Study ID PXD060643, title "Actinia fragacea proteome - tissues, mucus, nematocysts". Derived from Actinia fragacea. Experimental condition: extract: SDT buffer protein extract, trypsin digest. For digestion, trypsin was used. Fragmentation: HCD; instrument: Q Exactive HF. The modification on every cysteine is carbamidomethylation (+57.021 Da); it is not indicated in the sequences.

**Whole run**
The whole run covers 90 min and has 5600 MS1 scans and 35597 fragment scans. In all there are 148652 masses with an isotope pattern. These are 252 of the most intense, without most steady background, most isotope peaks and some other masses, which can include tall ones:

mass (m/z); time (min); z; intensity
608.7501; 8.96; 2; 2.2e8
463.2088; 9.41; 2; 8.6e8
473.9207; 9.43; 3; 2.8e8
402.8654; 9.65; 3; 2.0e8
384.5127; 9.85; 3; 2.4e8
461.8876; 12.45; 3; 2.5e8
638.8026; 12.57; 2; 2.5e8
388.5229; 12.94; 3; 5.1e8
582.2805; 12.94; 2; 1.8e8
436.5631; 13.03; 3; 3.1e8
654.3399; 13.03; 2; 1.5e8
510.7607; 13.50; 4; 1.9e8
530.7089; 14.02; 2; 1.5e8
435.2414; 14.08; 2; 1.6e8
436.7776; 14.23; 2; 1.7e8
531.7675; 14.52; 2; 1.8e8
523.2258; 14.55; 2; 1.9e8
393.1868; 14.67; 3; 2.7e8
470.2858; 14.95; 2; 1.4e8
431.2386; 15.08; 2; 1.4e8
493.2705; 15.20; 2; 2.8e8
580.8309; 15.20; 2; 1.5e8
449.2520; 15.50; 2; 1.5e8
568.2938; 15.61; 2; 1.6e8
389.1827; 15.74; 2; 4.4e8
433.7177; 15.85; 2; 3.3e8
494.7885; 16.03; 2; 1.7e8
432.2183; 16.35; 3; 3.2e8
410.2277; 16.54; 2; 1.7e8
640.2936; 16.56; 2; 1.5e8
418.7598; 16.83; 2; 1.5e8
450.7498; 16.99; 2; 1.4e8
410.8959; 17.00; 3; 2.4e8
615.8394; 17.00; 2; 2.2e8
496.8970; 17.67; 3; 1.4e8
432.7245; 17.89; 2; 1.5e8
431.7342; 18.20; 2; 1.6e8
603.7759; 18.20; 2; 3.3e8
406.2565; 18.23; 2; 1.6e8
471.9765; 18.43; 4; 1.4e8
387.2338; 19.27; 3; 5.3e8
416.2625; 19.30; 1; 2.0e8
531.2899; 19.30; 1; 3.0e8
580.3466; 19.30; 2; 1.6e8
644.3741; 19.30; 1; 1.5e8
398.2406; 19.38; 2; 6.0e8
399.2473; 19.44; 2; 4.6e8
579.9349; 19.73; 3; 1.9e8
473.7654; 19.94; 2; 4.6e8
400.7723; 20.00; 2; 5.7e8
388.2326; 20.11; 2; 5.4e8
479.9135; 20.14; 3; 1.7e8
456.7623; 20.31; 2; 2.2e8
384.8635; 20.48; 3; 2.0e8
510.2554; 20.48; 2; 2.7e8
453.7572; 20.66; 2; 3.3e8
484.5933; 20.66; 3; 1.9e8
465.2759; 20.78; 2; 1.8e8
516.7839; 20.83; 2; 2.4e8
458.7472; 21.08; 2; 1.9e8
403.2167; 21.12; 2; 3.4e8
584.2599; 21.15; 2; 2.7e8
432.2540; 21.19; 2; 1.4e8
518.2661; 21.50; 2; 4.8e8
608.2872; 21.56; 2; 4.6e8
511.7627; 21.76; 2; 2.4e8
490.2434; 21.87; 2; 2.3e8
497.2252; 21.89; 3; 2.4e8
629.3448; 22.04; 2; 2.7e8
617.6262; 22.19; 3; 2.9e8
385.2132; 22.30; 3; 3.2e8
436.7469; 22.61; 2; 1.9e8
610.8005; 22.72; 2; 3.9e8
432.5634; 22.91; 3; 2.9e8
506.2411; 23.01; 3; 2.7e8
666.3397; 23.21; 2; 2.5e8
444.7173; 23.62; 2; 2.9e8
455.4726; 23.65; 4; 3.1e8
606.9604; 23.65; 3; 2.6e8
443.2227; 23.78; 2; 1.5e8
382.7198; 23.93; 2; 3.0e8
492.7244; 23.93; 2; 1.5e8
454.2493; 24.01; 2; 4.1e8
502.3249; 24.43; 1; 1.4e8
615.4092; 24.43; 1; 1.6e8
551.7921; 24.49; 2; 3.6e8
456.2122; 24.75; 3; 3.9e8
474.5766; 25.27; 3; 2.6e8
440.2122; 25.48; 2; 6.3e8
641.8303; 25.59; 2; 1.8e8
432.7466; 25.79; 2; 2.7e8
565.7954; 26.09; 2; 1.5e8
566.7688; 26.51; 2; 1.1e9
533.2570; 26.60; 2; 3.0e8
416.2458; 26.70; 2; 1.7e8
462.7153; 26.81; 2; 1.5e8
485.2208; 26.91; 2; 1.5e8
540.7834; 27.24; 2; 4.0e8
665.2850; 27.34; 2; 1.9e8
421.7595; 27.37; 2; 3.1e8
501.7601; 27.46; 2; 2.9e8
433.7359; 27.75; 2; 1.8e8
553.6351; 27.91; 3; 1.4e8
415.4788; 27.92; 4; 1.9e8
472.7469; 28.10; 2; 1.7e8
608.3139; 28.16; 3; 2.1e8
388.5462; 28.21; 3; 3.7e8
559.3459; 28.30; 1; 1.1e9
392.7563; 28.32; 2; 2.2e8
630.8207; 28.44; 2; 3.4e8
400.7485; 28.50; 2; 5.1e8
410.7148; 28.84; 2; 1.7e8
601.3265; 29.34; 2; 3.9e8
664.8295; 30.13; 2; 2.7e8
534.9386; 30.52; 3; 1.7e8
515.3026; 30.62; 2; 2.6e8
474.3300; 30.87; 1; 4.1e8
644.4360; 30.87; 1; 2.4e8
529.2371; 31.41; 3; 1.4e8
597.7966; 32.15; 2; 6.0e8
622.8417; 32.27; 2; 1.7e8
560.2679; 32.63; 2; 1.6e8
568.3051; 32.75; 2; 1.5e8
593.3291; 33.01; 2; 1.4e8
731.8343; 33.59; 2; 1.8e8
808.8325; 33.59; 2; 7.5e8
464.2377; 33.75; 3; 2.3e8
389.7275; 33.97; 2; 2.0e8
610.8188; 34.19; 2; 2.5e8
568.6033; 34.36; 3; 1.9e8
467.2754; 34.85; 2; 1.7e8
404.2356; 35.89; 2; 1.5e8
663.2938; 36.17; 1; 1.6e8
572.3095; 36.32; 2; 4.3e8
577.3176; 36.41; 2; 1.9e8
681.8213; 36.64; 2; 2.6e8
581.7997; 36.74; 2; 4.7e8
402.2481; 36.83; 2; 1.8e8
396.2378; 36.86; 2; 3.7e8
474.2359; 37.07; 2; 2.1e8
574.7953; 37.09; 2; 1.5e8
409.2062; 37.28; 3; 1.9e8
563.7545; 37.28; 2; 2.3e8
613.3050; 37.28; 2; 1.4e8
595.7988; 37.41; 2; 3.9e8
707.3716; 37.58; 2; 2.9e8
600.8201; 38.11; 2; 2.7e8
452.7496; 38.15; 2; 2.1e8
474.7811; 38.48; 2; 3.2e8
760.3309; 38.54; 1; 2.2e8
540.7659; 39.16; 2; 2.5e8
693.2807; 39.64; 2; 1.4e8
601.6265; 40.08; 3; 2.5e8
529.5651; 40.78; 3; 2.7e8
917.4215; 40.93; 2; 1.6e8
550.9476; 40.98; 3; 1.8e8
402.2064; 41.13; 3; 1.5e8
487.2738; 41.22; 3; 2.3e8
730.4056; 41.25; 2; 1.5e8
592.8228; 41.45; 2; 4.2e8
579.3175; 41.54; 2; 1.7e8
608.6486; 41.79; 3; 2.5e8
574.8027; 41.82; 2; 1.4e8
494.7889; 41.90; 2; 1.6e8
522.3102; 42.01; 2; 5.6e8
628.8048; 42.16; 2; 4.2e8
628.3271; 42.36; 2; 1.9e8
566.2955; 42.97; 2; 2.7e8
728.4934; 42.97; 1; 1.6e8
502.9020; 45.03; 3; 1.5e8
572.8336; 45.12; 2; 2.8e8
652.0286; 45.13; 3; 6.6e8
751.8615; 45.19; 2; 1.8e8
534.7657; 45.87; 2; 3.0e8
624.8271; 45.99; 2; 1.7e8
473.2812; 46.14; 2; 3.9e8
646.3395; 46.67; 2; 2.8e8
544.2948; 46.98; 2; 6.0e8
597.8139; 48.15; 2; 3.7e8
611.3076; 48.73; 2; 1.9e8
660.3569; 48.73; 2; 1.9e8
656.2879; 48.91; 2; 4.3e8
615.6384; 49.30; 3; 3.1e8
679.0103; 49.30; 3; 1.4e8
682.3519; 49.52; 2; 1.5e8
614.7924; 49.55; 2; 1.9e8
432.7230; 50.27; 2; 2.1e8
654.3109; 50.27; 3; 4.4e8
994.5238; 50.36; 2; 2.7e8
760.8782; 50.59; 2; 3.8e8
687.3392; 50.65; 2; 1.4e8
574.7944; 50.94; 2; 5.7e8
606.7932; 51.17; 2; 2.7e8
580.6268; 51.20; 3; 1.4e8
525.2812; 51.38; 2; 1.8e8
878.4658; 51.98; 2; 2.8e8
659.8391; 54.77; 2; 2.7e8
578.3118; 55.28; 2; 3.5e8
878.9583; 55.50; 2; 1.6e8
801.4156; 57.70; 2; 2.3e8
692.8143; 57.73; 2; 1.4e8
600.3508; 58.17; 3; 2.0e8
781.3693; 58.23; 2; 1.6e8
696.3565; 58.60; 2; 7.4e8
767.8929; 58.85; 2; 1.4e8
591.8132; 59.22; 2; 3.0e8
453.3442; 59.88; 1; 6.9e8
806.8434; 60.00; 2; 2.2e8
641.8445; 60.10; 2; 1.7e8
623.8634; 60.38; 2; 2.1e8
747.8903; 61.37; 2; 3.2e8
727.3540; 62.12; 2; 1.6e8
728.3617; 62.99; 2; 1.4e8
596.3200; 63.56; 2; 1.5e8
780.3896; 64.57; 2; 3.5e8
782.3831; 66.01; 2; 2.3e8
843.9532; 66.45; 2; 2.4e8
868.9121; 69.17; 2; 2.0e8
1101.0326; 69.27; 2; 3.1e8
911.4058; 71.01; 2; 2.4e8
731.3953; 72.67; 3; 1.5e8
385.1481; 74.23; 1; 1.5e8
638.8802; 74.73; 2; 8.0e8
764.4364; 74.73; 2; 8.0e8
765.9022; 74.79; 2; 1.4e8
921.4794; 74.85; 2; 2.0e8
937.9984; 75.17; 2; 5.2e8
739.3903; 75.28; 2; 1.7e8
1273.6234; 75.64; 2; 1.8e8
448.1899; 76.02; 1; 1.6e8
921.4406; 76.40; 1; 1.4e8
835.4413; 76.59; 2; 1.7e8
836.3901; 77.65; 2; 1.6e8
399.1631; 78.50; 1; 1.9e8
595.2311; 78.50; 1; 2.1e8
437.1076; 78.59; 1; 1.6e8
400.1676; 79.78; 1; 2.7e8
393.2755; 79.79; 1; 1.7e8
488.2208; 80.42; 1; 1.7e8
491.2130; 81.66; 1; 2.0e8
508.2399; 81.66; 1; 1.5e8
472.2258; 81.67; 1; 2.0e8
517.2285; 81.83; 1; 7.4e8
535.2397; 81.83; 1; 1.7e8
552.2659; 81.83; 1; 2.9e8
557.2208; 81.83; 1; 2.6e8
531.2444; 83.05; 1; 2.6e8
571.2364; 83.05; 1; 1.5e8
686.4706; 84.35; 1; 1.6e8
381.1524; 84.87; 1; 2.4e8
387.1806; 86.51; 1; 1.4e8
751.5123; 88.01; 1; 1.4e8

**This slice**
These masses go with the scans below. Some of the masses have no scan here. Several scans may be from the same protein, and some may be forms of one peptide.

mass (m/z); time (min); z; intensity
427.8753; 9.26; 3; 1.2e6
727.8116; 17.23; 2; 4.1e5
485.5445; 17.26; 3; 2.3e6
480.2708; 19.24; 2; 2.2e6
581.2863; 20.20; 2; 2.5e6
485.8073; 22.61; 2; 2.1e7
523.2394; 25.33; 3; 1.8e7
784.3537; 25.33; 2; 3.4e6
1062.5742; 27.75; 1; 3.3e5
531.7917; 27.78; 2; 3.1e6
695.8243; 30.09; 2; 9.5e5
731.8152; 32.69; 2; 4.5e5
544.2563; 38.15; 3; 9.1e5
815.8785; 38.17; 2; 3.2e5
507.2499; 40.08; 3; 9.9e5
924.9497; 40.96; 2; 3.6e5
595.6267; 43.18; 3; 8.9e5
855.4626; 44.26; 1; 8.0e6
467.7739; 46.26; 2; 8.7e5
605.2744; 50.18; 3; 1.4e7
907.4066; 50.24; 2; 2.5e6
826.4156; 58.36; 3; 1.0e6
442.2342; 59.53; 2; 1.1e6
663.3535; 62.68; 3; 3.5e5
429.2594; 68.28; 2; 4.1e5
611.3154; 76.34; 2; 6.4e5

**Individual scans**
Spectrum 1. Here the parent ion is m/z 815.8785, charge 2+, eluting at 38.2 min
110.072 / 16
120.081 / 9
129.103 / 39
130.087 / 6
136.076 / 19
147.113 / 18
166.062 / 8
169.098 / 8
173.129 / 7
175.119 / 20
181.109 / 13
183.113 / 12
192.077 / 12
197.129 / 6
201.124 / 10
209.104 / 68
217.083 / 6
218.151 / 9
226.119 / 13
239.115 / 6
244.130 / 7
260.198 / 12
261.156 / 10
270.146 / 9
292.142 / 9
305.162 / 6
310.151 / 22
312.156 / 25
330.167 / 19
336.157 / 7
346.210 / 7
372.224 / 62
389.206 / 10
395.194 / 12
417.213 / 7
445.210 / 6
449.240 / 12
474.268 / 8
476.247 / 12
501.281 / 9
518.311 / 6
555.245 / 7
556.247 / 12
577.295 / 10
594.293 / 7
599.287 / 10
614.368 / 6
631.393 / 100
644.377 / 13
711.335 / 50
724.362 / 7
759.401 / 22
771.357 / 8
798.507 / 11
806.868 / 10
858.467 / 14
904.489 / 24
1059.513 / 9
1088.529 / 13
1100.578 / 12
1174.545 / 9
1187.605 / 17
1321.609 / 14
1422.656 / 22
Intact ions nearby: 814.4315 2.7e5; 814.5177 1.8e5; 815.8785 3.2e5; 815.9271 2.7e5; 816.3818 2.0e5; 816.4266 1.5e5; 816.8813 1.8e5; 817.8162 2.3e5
Peaks accounted for:
209.104,b(2)
129.103,y(1)-H2O
1422.656,y(12)
310.151,b(3)
147.113,y(1)
110.072,immonium H
1321.609,y(11)
181.109,a(2)
476.247,y(4)
261.156,y(2)
806.868,p-H2O++
577.295,y(5)
292.142,b(3)-H2O
1059.513,y(9)
1174.545,y(10)
120.081,immonium F
771.357,y(13)-H2O++
336.157,int(STF)
724.362,y(6)
244.130,y(2)-NH3
130.087,y(1)-NH3
Possible identities: {"AHTFDSTFFTSQNK": "99%"}
Source protein: Serpin B6-like (LOC116303479, A0A6P8IPU0, Actinia tenebrosa)

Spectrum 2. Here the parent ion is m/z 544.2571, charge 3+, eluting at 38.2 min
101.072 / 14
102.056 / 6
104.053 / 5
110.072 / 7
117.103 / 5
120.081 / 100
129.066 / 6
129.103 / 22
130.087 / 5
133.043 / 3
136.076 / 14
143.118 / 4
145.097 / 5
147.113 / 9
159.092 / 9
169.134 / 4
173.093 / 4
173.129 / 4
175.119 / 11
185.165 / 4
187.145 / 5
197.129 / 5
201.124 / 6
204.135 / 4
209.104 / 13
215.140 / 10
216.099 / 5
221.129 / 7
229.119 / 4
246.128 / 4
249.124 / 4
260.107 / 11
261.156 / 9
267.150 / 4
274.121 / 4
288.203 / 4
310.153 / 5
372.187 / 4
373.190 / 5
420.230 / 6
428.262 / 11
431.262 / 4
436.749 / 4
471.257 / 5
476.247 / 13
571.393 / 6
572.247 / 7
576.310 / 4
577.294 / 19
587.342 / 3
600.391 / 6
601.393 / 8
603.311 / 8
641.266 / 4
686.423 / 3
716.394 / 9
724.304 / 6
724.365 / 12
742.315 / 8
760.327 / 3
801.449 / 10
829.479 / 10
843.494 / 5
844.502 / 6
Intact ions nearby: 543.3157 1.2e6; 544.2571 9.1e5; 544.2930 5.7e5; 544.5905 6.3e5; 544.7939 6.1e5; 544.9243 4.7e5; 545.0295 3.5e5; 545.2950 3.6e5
Same neutral mass as scan 1, at another charge and at about the same time. Recurring here: that scan's b(2), b(3), y(1), y(2), y(4), y(5) and y(6).
Peaks accounted for:
120.081,immonium F
129.103,y(1)-H2O
577.294,y(5)
101.072,immonium Q
209.104,b(2)
476.247,y(4)
724.365,y(6)
147.113,y(1)
261.156,y(2)
742.315,b(7)-H2O
572.247,b(5)
110.072,immonium H
221.129,int(TF-CO)
310.153,b(3)
130.087,y(1)-NH3
216.099,int(SQ)
641.266,b(6)-H2O
372.187,y(3)-NH3
249.124,int(TF)
760.327,b(7)
Possible identities: {"AHTFDSTFFTSQNK": "99%"}
Source protein: Serpin B6-like (LOC116303479, A0A6P8IPU0, Actinia tenebrosa)

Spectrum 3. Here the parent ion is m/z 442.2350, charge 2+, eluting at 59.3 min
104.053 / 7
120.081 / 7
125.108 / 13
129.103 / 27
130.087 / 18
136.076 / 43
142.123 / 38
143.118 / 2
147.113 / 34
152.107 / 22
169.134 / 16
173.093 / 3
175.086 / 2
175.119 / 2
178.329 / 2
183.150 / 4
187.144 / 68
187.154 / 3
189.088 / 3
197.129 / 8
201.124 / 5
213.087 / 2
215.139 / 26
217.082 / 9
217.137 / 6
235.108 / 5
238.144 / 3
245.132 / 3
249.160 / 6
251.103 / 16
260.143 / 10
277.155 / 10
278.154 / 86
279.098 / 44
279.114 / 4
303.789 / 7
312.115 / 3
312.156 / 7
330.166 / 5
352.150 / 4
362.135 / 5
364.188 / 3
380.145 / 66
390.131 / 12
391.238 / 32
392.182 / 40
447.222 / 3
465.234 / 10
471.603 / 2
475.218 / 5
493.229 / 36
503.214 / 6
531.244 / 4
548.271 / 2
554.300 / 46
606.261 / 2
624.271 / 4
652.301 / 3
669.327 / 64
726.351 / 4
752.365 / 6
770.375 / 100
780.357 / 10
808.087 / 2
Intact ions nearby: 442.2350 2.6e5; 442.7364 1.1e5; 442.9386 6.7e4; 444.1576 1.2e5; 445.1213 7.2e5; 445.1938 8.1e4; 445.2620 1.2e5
Peaks accounted for: nothing assigned
Possible identities: unassigned

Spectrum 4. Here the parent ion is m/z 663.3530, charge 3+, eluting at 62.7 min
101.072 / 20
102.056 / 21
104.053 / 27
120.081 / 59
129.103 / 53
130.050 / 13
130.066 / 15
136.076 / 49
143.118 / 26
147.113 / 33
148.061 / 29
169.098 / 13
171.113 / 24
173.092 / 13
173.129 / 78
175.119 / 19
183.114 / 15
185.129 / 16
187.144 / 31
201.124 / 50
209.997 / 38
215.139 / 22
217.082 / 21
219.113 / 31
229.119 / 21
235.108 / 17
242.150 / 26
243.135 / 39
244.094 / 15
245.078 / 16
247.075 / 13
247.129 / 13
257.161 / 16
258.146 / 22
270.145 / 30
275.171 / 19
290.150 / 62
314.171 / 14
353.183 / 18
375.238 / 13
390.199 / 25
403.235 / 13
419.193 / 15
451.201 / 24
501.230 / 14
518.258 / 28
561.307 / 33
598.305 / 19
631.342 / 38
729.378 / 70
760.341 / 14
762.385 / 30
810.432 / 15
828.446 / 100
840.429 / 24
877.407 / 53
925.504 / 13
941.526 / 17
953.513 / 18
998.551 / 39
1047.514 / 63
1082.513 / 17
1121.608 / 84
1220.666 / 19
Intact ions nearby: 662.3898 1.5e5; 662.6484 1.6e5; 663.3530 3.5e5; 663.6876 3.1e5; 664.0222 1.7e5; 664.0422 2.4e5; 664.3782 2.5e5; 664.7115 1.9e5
Peaks accounted for:
828.446,b(8)
729.378,b(7)
1047.514,y(9)
129.103,y(1)-H2O
877.407,y(7)
998.551,b(10)
631.342,y(5)
147.113,y(1)
762.385,y(6)
518.258,y(4)
104.053,immonium M
390.199,y(3)
258.146,y(2)-NH3
101.072,immonium Q
275.171,y(2)
941.526,b(9)
257.161,y(2)-H2O
810.432,b(8)-H2O
501.230,y(4)-NH3
Possible identities: {"KPTSSLDVLGLDMLQDQK": "99%"}
Source protein: ADP-ribosylation factor-binding protein GGA2-like (LOC116298437, A0A6P8ICM4, Actinia tenebrosa)
Probably mixed in: ISSIQQIVPALELANTHR (3+, m/z 664.04): y(1) 175.119, b(2) 201.124, y(5) 598.305, y(7) 840.429, y(8) 953.513, y(10) 1121.608

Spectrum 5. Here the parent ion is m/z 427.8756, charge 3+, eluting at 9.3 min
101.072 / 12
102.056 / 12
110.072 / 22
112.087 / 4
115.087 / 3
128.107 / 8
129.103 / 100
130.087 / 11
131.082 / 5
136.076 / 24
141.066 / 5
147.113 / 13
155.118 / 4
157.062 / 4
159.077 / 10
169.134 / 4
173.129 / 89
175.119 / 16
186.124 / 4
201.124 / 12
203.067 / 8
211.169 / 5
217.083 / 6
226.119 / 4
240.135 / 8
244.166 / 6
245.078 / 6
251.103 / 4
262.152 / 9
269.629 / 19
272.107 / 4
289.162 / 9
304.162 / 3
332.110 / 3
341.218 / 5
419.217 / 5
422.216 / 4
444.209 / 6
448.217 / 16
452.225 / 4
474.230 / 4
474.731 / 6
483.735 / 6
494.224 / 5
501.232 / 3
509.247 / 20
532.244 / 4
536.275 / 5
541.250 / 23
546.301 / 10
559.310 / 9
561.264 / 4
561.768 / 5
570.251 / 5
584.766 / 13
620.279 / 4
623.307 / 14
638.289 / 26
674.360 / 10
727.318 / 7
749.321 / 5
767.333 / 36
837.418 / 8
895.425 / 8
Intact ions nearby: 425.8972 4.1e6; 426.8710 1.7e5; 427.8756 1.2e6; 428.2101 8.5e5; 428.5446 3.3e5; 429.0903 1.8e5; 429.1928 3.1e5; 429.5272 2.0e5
Peaks accounted for:
173.129,a(2)
767.333,y(7)
638.289,y(6)
136.076,immonium Y
541.250,y(10)++
509.247,y(5)
448.217,y(8)++
175.119,y(1)
102.056,immonium E
201.124,b(2)
289.162,y(3)
240.135,b(3)-H2O
895.425,y(8)
444.209,int(GEKE)
749.321,y(7)-H2O
620.279,y(6)-H2O
112.087,immonium R-NH3
532.244,y(10)-H2O++
452.225,y(4)
Possible identities: {"TVGEKEEGYGGR": "99%"}
Source protein: Pumilio homolog 2-like (LOC116301530, A0A6P8IIG6, Actinia tenebrosa)

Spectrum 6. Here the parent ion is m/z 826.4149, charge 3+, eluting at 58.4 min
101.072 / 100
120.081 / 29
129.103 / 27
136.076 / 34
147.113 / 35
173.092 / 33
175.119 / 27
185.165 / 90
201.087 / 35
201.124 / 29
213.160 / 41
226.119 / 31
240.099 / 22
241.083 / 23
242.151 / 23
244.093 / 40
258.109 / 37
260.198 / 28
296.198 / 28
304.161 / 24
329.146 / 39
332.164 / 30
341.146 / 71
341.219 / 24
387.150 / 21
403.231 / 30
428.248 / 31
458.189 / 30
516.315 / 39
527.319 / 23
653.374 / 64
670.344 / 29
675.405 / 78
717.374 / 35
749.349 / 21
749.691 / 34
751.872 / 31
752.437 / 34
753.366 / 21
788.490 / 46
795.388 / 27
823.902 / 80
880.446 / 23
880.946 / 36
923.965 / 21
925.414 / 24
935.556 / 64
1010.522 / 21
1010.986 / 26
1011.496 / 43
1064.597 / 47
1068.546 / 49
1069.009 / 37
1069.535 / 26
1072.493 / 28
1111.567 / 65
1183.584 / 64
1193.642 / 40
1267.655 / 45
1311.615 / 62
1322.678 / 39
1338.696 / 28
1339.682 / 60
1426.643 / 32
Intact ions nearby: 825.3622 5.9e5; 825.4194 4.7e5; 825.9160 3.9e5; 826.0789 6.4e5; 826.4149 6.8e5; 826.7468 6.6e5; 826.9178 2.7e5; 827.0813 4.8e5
Peaks accounted for:
101.072,immonium Q
185.165,a(2)
823.902,y(15)++
1183.584,y(10)
653.374,y(5)
1339.682,y(12)
1011.496,y(19)++ isotope
213.160,b(2)
329.146,int(GVDG)
516.315,y(4)
880.946,y(16)++ isotope
136.076,immonium Y
752.437,y(6)
751.872,y(13)++
403.231,y(3)
670.344,y(12)++
795.388,y(14)++
175.119,y(1)
1010.986,y(19)++
304.161,y(2)
341.219,b(3)
880.446,y(16)++
923.965,y(17)++
Possible identities: {"VLQDSSSLGSYGVDGCVVHLVER as its M+1 isotope": "99%"}
Source protein: Large proline-rich protein BAG6 (LOC116291962, A0A6P8HQV2, Actinia tenebrosa)

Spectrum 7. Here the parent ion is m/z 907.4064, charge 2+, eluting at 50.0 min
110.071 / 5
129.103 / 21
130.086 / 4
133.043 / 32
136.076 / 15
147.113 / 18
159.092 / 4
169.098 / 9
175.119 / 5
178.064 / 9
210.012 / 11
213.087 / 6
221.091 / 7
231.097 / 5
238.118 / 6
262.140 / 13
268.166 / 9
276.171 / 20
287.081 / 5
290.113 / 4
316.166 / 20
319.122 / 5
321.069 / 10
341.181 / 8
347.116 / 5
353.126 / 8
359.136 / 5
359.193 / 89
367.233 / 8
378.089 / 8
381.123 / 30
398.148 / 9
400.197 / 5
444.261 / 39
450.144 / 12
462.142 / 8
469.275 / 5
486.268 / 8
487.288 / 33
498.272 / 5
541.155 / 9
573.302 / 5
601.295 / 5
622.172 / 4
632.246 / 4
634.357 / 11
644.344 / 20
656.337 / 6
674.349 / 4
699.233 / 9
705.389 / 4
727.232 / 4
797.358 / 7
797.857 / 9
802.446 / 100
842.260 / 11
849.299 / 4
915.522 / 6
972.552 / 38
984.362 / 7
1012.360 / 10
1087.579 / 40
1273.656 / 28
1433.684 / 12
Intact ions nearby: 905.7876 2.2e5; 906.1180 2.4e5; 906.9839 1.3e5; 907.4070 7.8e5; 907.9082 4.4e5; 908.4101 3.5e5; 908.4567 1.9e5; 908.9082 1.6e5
Peaks accounted for:
802.446,y(7)
359.193,y(3)
1087.579,y(10)
444.261,int(PAFK)
972.552,y(9)
487.288,y(4)
133.043,immonium C(cam)
381.123,b(3)
1273.656,y(11)
129.103,y(1)-H2O
316.166,int(PAF)
276.171,int(FK)
147.113,y(1)
136.076,immonium Y
262.140,y(2)
1433.684,y(12)
842.260,b(6)
634.357,y(5)
1012.360,b(8)
321.069,int(CC)
169.098,int(PA)
541.155,b(4)
268.166,int(GLP)
797.857,y(13)++ isotope
699.233,a(5)
462.142,int(CWD)
353.126,a(3)
341.181,y(3)-H2O
378.089,int(GCC)
221.091,b(2)
797.358,y(13)++
656.337,int(PAFKPD)
915.522,y(8)
213.087,int(PD)
359.136,int(WDG)
469.275,y(4)-H2O
319.122,int(CW-CO)
347.116,int(CW)
622.172,int(CCWD)
705.389,y(6)
130.086,y(1)-NH3
727.232,b(5)
159.092,immonium W
Possible identities: {"YGCCWDGLPAFKPDK": "99%"}
Source protein: Uncharacterized protein LOC116287301 (LOC116287301, A0A6P8H2K3, Actinia tenebrosa)

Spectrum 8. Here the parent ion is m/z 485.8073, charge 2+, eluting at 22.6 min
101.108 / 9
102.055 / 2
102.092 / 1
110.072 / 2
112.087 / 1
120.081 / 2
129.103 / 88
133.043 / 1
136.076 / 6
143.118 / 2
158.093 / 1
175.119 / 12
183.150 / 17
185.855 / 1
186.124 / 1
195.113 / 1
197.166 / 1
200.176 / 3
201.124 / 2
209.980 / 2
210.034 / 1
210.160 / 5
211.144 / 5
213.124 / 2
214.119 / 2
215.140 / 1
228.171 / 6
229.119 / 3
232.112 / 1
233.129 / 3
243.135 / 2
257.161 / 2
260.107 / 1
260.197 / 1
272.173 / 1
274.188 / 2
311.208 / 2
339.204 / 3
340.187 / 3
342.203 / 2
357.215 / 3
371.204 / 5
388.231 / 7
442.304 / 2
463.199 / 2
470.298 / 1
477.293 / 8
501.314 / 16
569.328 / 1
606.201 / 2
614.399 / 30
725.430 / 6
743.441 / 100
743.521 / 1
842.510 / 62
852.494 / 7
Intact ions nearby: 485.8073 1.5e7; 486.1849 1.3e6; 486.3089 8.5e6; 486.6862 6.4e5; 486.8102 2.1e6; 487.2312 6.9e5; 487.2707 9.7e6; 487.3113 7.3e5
Peaks accounted for:
129.103,y(1)-H2O
842.510,y(7)
614.399,y(5)
501.314,y(4)
101.108,a(1)
477.293,p-NH3++
339.204,b(3)-H2O
340.187,b(3)-NH3
357.215,b(3)
342.203,int(LDI)
442.304,a(4)
470.298,b(4)
112.087,immonium R-NH3
Possible identities: {"KLDIRPTK": "80%"}
Source protein: Prominin-1-A-like (LOC116296888, A0A6P8HWU3, Actinia tenebrosa), if the peptide is right

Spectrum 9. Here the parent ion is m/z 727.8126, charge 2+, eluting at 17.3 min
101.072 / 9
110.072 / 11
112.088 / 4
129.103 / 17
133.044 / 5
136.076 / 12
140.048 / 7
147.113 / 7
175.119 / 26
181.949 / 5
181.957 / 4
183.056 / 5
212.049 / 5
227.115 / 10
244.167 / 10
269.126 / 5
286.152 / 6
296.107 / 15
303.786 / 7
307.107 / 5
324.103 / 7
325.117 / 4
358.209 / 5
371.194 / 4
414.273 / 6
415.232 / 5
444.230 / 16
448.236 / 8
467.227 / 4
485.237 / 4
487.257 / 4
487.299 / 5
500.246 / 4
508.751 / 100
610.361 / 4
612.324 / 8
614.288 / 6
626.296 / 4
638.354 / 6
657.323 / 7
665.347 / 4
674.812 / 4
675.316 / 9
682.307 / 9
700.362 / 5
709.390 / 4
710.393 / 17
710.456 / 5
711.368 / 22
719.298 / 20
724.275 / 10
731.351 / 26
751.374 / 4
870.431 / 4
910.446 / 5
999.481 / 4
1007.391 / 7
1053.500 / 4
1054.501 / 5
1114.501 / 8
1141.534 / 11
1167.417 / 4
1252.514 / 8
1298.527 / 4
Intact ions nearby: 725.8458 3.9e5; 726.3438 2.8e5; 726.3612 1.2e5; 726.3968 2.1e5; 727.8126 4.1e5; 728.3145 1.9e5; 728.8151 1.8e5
Peaks accounted for:
508.751,y(8)++
731.351,y(6)
175.119,y(1)
719.298,p-NH3++
444.230,y(7)++
296.107,a(2)
136.076,immonium Y
724.275,b(5)
1114.501,y(9)-NH3
448.236,y(3)
324.103,b(2)
1007.391,b(8)
286.152,int(ER)
133.044,a(1)
870.431,y(7)-NH3
112.088,immonium R-NH3
1167.417,b(9)
Possible identities: {"CYDERPGECIR": "99%"}
Source protein: Uncharacterized protein LOC116287301 (LOC116287301, A0A6P8H2K3, Actinia tenebrosa)

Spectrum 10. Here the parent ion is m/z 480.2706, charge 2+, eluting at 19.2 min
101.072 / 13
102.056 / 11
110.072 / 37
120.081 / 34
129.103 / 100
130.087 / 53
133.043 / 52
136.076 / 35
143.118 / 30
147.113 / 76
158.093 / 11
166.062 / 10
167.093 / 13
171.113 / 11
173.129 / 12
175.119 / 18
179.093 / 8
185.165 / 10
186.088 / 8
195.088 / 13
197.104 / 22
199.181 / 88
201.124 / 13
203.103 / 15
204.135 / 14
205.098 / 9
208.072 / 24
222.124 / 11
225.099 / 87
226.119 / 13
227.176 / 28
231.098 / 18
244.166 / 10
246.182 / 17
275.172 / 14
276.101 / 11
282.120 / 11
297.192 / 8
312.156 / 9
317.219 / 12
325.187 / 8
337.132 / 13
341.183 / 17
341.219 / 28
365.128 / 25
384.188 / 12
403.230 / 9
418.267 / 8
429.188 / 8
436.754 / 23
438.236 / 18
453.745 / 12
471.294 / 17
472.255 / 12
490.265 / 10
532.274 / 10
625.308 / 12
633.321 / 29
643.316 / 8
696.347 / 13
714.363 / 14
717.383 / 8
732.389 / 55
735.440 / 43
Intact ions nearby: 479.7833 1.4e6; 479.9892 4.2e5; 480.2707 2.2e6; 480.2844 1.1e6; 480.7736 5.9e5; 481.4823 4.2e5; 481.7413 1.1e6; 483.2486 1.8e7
Peaks accounted for: nothing assigned
Possible identities: unidentified

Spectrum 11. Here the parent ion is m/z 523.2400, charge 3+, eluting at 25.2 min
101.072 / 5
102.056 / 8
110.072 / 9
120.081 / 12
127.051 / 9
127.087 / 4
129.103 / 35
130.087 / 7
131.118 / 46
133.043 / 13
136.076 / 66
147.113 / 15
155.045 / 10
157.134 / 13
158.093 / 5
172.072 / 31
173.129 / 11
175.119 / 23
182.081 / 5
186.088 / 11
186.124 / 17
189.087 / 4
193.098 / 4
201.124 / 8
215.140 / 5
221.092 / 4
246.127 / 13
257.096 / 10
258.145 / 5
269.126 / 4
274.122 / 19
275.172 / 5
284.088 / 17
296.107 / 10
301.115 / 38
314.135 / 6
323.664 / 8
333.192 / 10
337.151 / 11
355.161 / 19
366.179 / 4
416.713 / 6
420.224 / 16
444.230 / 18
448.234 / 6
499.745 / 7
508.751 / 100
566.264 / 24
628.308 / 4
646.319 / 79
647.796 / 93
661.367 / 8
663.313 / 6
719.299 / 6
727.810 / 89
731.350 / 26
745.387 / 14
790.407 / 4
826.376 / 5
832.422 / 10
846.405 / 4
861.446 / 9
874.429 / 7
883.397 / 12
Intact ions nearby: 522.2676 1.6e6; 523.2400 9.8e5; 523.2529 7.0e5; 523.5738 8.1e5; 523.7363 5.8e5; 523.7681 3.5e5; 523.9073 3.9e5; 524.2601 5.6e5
Against scan 9, the neutral mass is about 113.09 Da heavier. Shared peaks include that scan's y(1), y(3), y(6), y(7)++ and y(8)++.
Peaks accounted for:
508.751,y(8)++
647.796,y(10)++
727.810,y(11)++
136.076,immonium Y
731.350,y(6)
566.264,y(9)++
175.119,y(1)
274.122,b(2)
444.230,y(7)++
133.043,immonium C(cam)
246.127,a(2)
102.056,immonium E
499.745,y(8)-H2O++
719.299,y(11)-NH3++
448.234,y(3)
158.093,y(1)-NH3
366.179,y(6)++
Possible identities: {"LCYDERPGECIR": "99%"}
Source protein: Uncharacterized protein LOC116287301 (LOC116287301, A0A6P8H2K3, Actinia tenebrosa)
Probably mixed in: ANAELQSWK (2+, m/z 523.77): y(1) 147.113, b(2) 186.088, y(2) 333.192, y(3) 420.224, y(5) 661.367, y(6) 790.407, y(7) 861.446

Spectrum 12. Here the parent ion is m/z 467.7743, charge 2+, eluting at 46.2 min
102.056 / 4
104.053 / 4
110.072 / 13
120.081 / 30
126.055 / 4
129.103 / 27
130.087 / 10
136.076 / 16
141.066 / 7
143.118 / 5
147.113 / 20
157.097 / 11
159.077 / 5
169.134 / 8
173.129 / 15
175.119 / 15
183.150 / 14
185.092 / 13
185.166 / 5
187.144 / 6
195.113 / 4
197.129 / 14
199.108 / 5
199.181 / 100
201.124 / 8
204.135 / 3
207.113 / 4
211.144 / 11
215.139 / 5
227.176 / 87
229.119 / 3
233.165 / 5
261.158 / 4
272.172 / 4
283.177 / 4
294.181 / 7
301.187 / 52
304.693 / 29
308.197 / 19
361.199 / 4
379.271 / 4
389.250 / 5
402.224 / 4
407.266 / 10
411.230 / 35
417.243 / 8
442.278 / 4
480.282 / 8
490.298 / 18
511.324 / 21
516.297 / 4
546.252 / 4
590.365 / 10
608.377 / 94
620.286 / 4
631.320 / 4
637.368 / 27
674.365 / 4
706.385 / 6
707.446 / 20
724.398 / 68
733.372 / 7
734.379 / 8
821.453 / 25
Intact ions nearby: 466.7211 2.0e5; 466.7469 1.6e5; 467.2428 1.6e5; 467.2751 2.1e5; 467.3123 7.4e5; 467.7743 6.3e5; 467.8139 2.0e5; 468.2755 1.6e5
Peaks accounted for:
724.398,y(6)
411.230,y(7)++
120.081,immonium F
637.368,y(5)
821.453,y(7)
490.298,y(4)
175.119,y(1)
183.150,a(2)
211.144,b(2)
706.385,y(6)-H2O
389.250,y(3)
402.224,y(7)-H2O++
Possible identities: {"LPSFTLTR": "95%"}
Source protein: Large proline-rich protein BAG6 (LOC116291962, A0A6P8HQV2, Actinia tenebrosa)

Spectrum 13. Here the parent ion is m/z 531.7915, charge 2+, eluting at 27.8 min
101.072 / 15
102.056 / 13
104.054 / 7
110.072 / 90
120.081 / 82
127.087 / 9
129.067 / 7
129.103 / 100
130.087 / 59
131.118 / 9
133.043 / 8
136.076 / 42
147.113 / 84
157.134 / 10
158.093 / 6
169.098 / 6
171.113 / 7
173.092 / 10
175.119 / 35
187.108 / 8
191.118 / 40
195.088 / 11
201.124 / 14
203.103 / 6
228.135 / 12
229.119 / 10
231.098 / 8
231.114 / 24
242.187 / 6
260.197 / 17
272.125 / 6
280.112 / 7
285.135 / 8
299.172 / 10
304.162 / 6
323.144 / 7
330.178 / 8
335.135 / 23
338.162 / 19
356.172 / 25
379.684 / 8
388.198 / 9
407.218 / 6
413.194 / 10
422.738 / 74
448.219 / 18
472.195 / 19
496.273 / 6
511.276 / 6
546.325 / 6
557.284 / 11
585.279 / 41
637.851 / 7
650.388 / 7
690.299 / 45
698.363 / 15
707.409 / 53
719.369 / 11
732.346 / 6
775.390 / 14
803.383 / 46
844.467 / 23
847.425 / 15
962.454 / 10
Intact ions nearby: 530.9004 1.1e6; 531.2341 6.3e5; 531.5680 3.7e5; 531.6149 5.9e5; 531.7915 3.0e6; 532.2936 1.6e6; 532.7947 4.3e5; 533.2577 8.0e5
Peaks accounted for:
129.103,y(1)-H2O
110.072,immonium H
147.113,y(1)
120.081,immonium F
422.738,y(7)++
130.087,y(1)-NH3
707.409,y(6)
803.383,b(7)
690.299,b(6)
136.076,immonium Y
191.118,a(2)
356.172,b(3)
844.467,y(7)
335.135,int(GYN)
338.162,b(3)-H2O
472.195,int(HGYN)
448.219,int(GYNL)
260.197,y(2)
775.390,a(7)
228.135,int(NL)
195.088,int(HG)
413.194,b(4)
285.135,int(FH)
650.388,y(5)
496.273,y(8)++
242.187,y(2)-H2O
Possible identities: {"AFHGYNLIK": "99%"}
Source protein: Uncharacterized protein CG3556-like (LOC116294069, A0A6P8HXR4, Actinia tenebrosa)

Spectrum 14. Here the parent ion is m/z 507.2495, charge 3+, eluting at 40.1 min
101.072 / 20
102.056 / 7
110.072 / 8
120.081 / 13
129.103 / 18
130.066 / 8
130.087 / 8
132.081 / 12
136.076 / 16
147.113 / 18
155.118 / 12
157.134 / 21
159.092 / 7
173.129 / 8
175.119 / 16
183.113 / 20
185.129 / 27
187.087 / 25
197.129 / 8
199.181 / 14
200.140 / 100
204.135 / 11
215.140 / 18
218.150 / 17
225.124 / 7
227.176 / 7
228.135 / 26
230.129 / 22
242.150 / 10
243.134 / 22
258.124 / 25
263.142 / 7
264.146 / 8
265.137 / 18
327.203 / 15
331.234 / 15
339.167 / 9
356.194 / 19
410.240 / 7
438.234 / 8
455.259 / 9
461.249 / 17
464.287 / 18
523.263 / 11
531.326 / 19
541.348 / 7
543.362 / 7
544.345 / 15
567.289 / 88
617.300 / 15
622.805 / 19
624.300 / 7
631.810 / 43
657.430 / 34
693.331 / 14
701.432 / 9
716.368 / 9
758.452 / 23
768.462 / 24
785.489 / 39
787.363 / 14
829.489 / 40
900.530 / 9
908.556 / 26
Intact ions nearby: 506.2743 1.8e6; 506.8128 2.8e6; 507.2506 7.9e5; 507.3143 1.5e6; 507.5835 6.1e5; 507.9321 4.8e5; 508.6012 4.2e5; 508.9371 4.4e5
Peaks accounted for:
567.289,y(10)++
631.810,y(11)++
228.135,int(IGG)
258.124,b(2)
230.129,a(2)
622.805,y(11)-H2O++
461.249,y(8)++
175.119,y(1)
120.081,immonium F
523.263,y(5)
159.092,immonium W
102.056,immonium E
Possible identities: {"AWEPDREIGGFSR": "90%"}
Source protein: Uncharacterized protein LOC116298457 isoform X1 (LOC116298457, A0A6P8ICP8, Actinia tenebrosa)

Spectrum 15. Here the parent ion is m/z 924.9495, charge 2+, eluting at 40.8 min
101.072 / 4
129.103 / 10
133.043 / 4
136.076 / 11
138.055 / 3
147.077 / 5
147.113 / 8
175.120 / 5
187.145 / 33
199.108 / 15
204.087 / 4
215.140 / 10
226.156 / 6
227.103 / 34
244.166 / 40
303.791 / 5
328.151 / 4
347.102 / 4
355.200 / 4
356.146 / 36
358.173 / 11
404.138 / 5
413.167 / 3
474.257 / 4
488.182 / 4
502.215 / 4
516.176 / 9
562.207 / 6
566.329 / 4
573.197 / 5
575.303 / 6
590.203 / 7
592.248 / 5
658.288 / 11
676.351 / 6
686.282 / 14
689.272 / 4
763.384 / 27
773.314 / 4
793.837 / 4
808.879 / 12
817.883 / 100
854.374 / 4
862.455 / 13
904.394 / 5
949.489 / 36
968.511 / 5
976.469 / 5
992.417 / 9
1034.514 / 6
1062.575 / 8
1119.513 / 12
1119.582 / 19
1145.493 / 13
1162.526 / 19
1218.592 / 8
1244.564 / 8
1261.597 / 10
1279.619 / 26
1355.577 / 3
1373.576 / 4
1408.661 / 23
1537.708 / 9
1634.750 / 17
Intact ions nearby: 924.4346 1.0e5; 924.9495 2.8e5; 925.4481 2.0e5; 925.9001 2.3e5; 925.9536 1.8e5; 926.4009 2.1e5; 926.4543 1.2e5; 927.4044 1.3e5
Peaks accounted for:
817.883,y(15)++
244.166,y(2)
356.146,int(PEE)
949.489,y(9)
227.103,int(PE)
187.145,a(2)
763.384,y(7)
1279.619,y(12)
1408.661,y(13)
1119.582,y(11)
1634.750,y(15)
199.108,int(PE-CO)
686.282,int(PEECGL)
862.455,y(8)
808.879,y(15)-H2O++
215.140,b(2)
1261.597,y(12)-H2O
129.103,y(1)-H2O
1537.708,y(14)
516.176,int(PEEC)
1062.575,y(10)
147.113,y(1)
676.351,y(6)
226.156,y(2)-H2O
575.303,y(5)
573.197,int(PEECG)
133.043,immonium C(cam)
474.257,y(4)
328.151,int(TEP)
355.200,y(3)-H2O
347.102,int(ECG)
Possible identities: {"TLPEECGLSVSTTTEPK": "99%"}
Source protein: Zinc finger RNA-binding protein-like (LOC116290562, A0A6P8HAJ9, Actinia tenebrosa)

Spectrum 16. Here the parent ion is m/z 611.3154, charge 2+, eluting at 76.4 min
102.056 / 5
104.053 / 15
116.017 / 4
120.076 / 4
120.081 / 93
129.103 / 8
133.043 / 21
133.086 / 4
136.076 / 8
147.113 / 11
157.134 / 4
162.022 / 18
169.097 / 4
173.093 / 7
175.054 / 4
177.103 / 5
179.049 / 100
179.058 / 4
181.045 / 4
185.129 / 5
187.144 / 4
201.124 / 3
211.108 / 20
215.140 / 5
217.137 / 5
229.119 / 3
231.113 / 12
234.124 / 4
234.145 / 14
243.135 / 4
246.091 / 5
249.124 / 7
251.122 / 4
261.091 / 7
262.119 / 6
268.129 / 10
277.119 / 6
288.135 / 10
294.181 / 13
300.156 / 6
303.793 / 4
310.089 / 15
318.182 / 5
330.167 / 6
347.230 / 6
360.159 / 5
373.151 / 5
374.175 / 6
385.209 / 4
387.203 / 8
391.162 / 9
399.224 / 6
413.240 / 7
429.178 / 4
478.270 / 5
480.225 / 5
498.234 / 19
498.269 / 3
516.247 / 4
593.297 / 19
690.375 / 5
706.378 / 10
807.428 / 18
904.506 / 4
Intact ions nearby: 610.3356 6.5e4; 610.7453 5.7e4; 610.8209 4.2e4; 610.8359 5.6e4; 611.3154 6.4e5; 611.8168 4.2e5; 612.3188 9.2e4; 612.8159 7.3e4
Peaks accounted for:
120.081,immonium F
211.108,b(2)
498.234,b(5)-H2O
593.297,y(5)
807.428,y(7)
104.053,immonium M
234.145,y(2)
147.113,y(1)
268.129,b(3)
706.378,y(6)
129.103,y(1)-H2O
347.230,y(3)
330.167,int(TID)
478.270,y(4)
360.159,int(IDM)
516.247,b(5)
Possible identities: {"LN[-17.0265]GFTIDMISK": "75%"}
Source protein: Uncharacterized protein CG3556-like (LOC116294069, A0A6P8HXR4, Actinia tenebrosa), if the peptide is right

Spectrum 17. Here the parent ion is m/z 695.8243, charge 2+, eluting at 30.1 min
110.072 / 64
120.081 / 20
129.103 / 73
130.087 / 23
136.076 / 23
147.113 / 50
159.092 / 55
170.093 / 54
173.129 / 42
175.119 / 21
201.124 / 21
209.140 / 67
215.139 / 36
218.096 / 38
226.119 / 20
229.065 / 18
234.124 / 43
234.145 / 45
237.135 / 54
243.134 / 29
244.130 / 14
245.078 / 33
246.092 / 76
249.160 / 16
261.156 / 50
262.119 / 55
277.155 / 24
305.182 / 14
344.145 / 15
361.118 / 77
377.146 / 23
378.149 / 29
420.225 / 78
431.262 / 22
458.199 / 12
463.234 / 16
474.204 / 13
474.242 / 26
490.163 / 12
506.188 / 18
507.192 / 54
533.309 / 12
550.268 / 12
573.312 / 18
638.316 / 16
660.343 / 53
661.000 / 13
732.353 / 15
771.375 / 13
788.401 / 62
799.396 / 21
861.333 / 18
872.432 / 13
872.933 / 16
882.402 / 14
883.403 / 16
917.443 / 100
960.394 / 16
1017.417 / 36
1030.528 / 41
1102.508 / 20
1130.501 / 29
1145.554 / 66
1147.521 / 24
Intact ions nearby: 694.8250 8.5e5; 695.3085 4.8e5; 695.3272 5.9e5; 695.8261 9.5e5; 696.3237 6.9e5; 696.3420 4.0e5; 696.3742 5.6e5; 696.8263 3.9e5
Peaks accounted for:
917.443,y(8)
361.118,b(3)
246.092,b(2)
1145.554,y(10)
788.401,y(7)
660.343,y(6)
1030.528,y(9)
218.096,a(2)
474.242,y(4)
175.119,y(1)
573.312,y(5)
229.065,b(2)-NH3
771.375,y(7)-NH3
474.204,b(4)
Possible identities: {"NMDIEQSVNNAR": "99%"}
Source protein: ADP-ribosylation factor-binding protein GGA2-like (LOC116298437, A0A6P8ICM4, Actinia tenebrosa)
Probably mixed in: DRADCGWVGINK (2+, m/z 695.83): y(1) 147.113, y(2) 261.156, y(4) 431.262, b(4) 458.199, b(7) 861.333, b(8) 960.394, b(9) 1017.417, b(10) 1130.501

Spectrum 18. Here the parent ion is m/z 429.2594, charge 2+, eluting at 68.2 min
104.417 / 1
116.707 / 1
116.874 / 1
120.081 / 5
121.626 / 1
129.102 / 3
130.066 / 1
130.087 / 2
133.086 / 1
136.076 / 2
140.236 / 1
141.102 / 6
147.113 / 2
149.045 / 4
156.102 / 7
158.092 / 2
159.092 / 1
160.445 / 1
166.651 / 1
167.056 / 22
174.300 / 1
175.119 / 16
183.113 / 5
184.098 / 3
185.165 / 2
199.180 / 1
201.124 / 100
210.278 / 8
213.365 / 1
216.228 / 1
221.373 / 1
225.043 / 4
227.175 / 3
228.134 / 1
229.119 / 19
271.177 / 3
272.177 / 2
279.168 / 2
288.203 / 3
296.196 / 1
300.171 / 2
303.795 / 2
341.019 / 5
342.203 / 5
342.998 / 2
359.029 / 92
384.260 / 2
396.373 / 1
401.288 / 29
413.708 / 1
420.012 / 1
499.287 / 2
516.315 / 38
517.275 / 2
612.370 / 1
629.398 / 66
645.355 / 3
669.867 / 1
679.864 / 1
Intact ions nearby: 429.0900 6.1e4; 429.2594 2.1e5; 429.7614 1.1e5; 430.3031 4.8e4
Peaks accounted for:
201.124,a(2)
629.398,y(5)
516.315,y(4)
401.288,y(3)
229.119,b(2)
175.119,y(1)
342.203,b(3)
271.177,y(2)-NH3
288.203,y(2)
227.175,int(IL)
499.287,y(4)-NH3
158.092,y(1)-NH3
384.260,y(3)-NH3
612.370,y(5)-NH3
199.180,int(IL-CO)
Possible identities: {"LDLDILR": "75%", "IDLDLLR": "10%", "IDIDLLR": "10%"}
Leucine and isoleucine cannot be told apart here.
Source protein: Large proline-rich protein BAG6 (LOC116291962, A0A6P8HQV2, Actinia tenebrosa)

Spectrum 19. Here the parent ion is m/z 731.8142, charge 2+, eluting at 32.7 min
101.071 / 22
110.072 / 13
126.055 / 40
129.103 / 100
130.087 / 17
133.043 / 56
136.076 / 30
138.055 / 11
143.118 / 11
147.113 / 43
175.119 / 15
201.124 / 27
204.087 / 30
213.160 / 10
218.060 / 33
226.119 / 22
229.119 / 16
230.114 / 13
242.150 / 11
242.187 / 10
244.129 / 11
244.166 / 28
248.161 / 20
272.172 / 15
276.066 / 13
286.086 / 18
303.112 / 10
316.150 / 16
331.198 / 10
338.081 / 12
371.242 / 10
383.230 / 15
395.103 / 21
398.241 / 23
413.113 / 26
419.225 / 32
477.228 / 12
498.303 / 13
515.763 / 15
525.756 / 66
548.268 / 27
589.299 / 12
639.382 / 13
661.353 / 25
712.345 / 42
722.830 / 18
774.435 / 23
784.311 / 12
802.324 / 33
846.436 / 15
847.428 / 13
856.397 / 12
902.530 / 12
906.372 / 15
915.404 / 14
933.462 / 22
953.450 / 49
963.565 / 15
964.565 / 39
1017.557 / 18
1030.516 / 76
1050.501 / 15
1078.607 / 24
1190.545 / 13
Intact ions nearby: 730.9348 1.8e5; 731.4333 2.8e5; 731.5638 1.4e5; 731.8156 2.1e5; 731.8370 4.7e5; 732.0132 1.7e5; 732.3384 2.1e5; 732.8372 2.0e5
Peaks accounted for: nothing assigned
Possible identities: no peptide assigned

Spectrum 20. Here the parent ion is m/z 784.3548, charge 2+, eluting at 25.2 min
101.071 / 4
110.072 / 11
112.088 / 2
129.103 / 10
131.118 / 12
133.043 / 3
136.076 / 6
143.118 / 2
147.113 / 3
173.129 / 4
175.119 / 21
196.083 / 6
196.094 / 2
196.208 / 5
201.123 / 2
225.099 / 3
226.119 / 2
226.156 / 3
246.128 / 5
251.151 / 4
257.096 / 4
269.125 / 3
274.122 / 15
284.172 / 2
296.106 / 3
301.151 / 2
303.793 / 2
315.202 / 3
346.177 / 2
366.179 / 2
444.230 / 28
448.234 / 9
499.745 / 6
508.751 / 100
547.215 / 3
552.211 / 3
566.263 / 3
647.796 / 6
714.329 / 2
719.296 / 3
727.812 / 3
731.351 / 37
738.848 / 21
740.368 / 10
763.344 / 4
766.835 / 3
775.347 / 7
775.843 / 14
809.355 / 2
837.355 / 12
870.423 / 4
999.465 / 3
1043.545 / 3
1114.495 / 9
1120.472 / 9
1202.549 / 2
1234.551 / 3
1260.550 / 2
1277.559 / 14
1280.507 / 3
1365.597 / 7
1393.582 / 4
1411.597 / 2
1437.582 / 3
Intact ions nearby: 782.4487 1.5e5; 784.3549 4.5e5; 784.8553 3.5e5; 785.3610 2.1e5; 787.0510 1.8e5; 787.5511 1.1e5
The same neutral mass as scan 11, in a different charge state and at about the same time. Recurring here: that scan's y(3), y(6), y(6)++, y(7)++, y(8)++, y(9)++, y(10)++ and y(11)++.
Peaks accounted for:
508.751,y(8)++
731.351,y(6)
444.230,y(7)++
175.119,y(1)
274.122,b(2)
1277.559,y(10)-NH3
775.843,p-NH3++
837.355,b(6)
1114.495,y(9)-NH3
448.234,y(3)
1120.472,b(9)
1365.597,a(11)
775.347,p-H2O++
136.076,immonium Y
499.745,y(8)-H2O++
647.796,y(10)++
246.128,a(2)
1393.582,b(11)
870.423,y(7)-NH3
999.465,y(8)-NH3
566.263,y(9)++
1280.507,b(10)
133.043,immonium C(cam)
719.296,y(11)-NH3++
727.812,y(11)++
552.211,b(4)
1437.582,y(11)-NH3
714.329,y(6)-NH3
809.355,a(6)
112.088,immonium R-NH3
366.179,y(6)++
Possible identities: {"LCYDERPGECIR": "99%"}
Source protein: Uncharacterized protein LOC116287301 (LOC116287301, A0A6P8H2K3, Actinia tenebrosa)

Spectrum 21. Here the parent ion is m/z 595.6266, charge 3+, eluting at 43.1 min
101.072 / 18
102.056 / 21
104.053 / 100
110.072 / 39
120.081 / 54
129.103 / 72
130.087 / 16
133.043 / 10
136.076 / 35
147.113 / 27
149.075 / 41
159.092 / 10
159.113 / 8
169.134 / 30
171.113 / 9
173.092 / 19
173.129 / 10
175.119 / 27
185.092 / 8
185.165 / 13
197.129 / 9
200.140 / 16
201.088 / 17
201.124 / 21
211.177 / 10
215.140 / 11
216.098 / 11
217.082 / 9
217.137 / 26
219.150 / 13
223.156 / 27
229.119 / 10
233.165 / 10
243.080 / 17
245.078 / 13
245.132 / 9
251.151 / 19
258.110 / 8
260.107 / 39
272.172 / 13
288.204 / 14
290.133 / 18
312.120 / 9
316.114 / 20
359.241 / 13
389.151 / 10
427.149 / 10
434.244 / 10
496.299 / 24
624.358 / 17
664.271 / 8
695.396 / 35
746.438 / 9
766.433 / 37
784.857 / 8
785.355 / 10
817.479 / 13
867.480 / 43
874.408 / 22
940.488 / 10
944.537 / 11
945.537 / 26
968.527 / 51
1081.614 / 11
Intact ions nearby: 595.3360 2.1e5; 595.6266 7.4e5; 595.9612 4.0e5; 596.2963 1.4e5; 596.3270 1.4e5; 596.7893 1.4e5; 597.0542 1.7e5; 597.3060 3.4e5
Peaks accounted for:
104.053,immonium M
968.527,y(9)
867.480,y(8)
110.072,immonium H
260.107,b(2)
766.433,y(7)
695.396,y(6)
175.119,y(1)
496.299,y(4)
102.056,immonium E
316.114,int(AED)
101.072,immonium Q
243.080,b(2)-NH3
624.358,y(5)
288.204,y(2)
359.241,y(3)
1081.614,y(10)
389.151,b(3)
434.244,y(8)++
Possible identities: {"MQEAEDLTTAAQHALR": "99%"}
Source protein: Zinc finger RNA-binding protein-like (LOC116290562, A0A6P8HAJ9, Actinia tenebrosa)

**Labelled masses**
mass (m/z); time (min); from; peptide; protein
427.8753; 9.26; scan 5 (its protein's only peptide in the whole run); TVGEKEEGYGGR; Pumilio homolog 2-like (A0A6P8IIG6) (rests on one peptide)
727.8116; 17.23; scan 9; CYDERPGECIR; Uncharacterized protein LOC116287301 (A0A6P8H2K3)
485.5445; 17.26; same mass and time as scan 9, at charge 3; CYDERPGECIR; Uncharacterized protein LOC116287301 (A0A6P8H2K3)
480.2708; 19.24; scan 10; not assigned; -
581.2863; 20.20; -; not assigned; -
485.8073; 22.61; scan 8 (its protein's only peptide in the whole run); KLDIRPTK (uncertain); Prominin-1-A-like (A0A6P8HWU3), if the peptide is right (rests on one peptide)
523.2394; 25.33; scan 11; LCYDERPGECIR; Uncharacterized protein LOC116287301 (A0A6P8H2K3)
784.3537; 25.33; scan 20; LCYDERPGECIR; Uncharacterized protein LOC116287301 (A0A6P8H2K3)
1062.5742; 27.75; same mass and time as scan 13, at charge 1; AFHGYNLIK; Uncharacterized protein CG3556-like (A0A6P8HXR4)
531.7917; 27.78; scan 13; AFHGYNLIK; Uncharacterized protein CG3556-like (A0A6P8HXR4)
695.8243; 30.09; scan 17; NMDIEQSVNNAR; ADP-ribosylation factor-binding protein GGA2-like (A0A6P8ICM4)
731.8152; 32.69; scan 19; not assigned; -
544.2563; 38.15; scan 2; AHTFDSTFFTSQNK; Serpin B6-like (A0A6P8IPU0)
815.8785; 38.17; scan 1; AHTFDSTFFTSQNK; Serpin B6-like (A0A6P8IPU0)
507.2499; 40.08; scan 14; AWEPDREIGGFSR; Uncharacterized protein LOC116298457 isoform X1 (A0A6P8ICP8)
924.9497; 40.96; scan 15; TLPEECGLSVSTTTEPK; Zinc finger RNA-binding protein-like (A0A6P8HAJ9)
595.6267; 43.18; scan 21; MQEAEDLTTAAQHALR; Zinc finger RNA-binding protein-like (A0A6P8HAJ9)
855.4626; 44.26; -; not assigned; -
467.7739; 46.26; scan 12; LPSFTLTR; Large proline-rich protein BAG6 (A0A6P8HQV2)
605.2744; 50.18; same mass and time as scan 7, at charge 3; YGCCWDGLPAFKPDK; Uncharacterized protein LOC116287301 (A0A6P8H2K3)
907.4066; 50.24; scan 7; YGCCWDGLPAFKPDK; Uncharacterized protein LOC116287301 (A0A6P8H2K3)
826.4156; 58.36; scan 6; VLQDSSSLGSYGVDGCVVHLVER as its M+1 isotope; Large proline-rich protein BAG6 (A0A6P8HQV2)
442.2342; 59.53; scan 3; not assigned; -
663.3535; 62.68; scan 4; KPTSSLDVLGLDMLQDQK; ADP-ribosylation factor-binding protein GGA2-like (A0A6P8ICM4)
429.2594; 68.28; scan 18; LDLDILR (I or L uncertain); Large proline-rich protein BAG6 (A0A6P8HQV2)
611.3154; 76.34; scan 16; LN[-17.0265]GFTIDMISK (uncertain); Uncharacterized protein CG3556-like (A0A6P8HXR4), if the peptide is right

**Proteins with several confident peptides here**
- Scans 4 and 17: 2 peptides of ADP-ribosylation factor-binding protein GGA2-like (LOC116298437, A0A6P8ICM4, Actinia tenebrosa). These scans cover residues 210-221 and 501-518 of its 737 residues.
- Scans 6, 12 and 18: 3 peptides of Large proline-rich protein BAG6 (LOC116291962, A0A6P8HQV2, Actinia tenebrosa). These scans cover residues 50-72, 645-651 and 847-854 of its 1113 residues.
- Scans 7, 9, 11 and 20: 3 peptides of Uncharacterized protein LOC116287301 (LOC116287301, A0A6P8H2K3, Actinia tenebrosa). These scans cover residues 95-106 and 157-171 of its 220 residues.
- Scans 15 and 21: 2 peptides of Zinc finger RNA-binding protein-like (LOC116290562, A0A6P8HAJ9, Actinia tenebrosa). These scans cover residues 810-826 and 963-978 of its 1055 residues.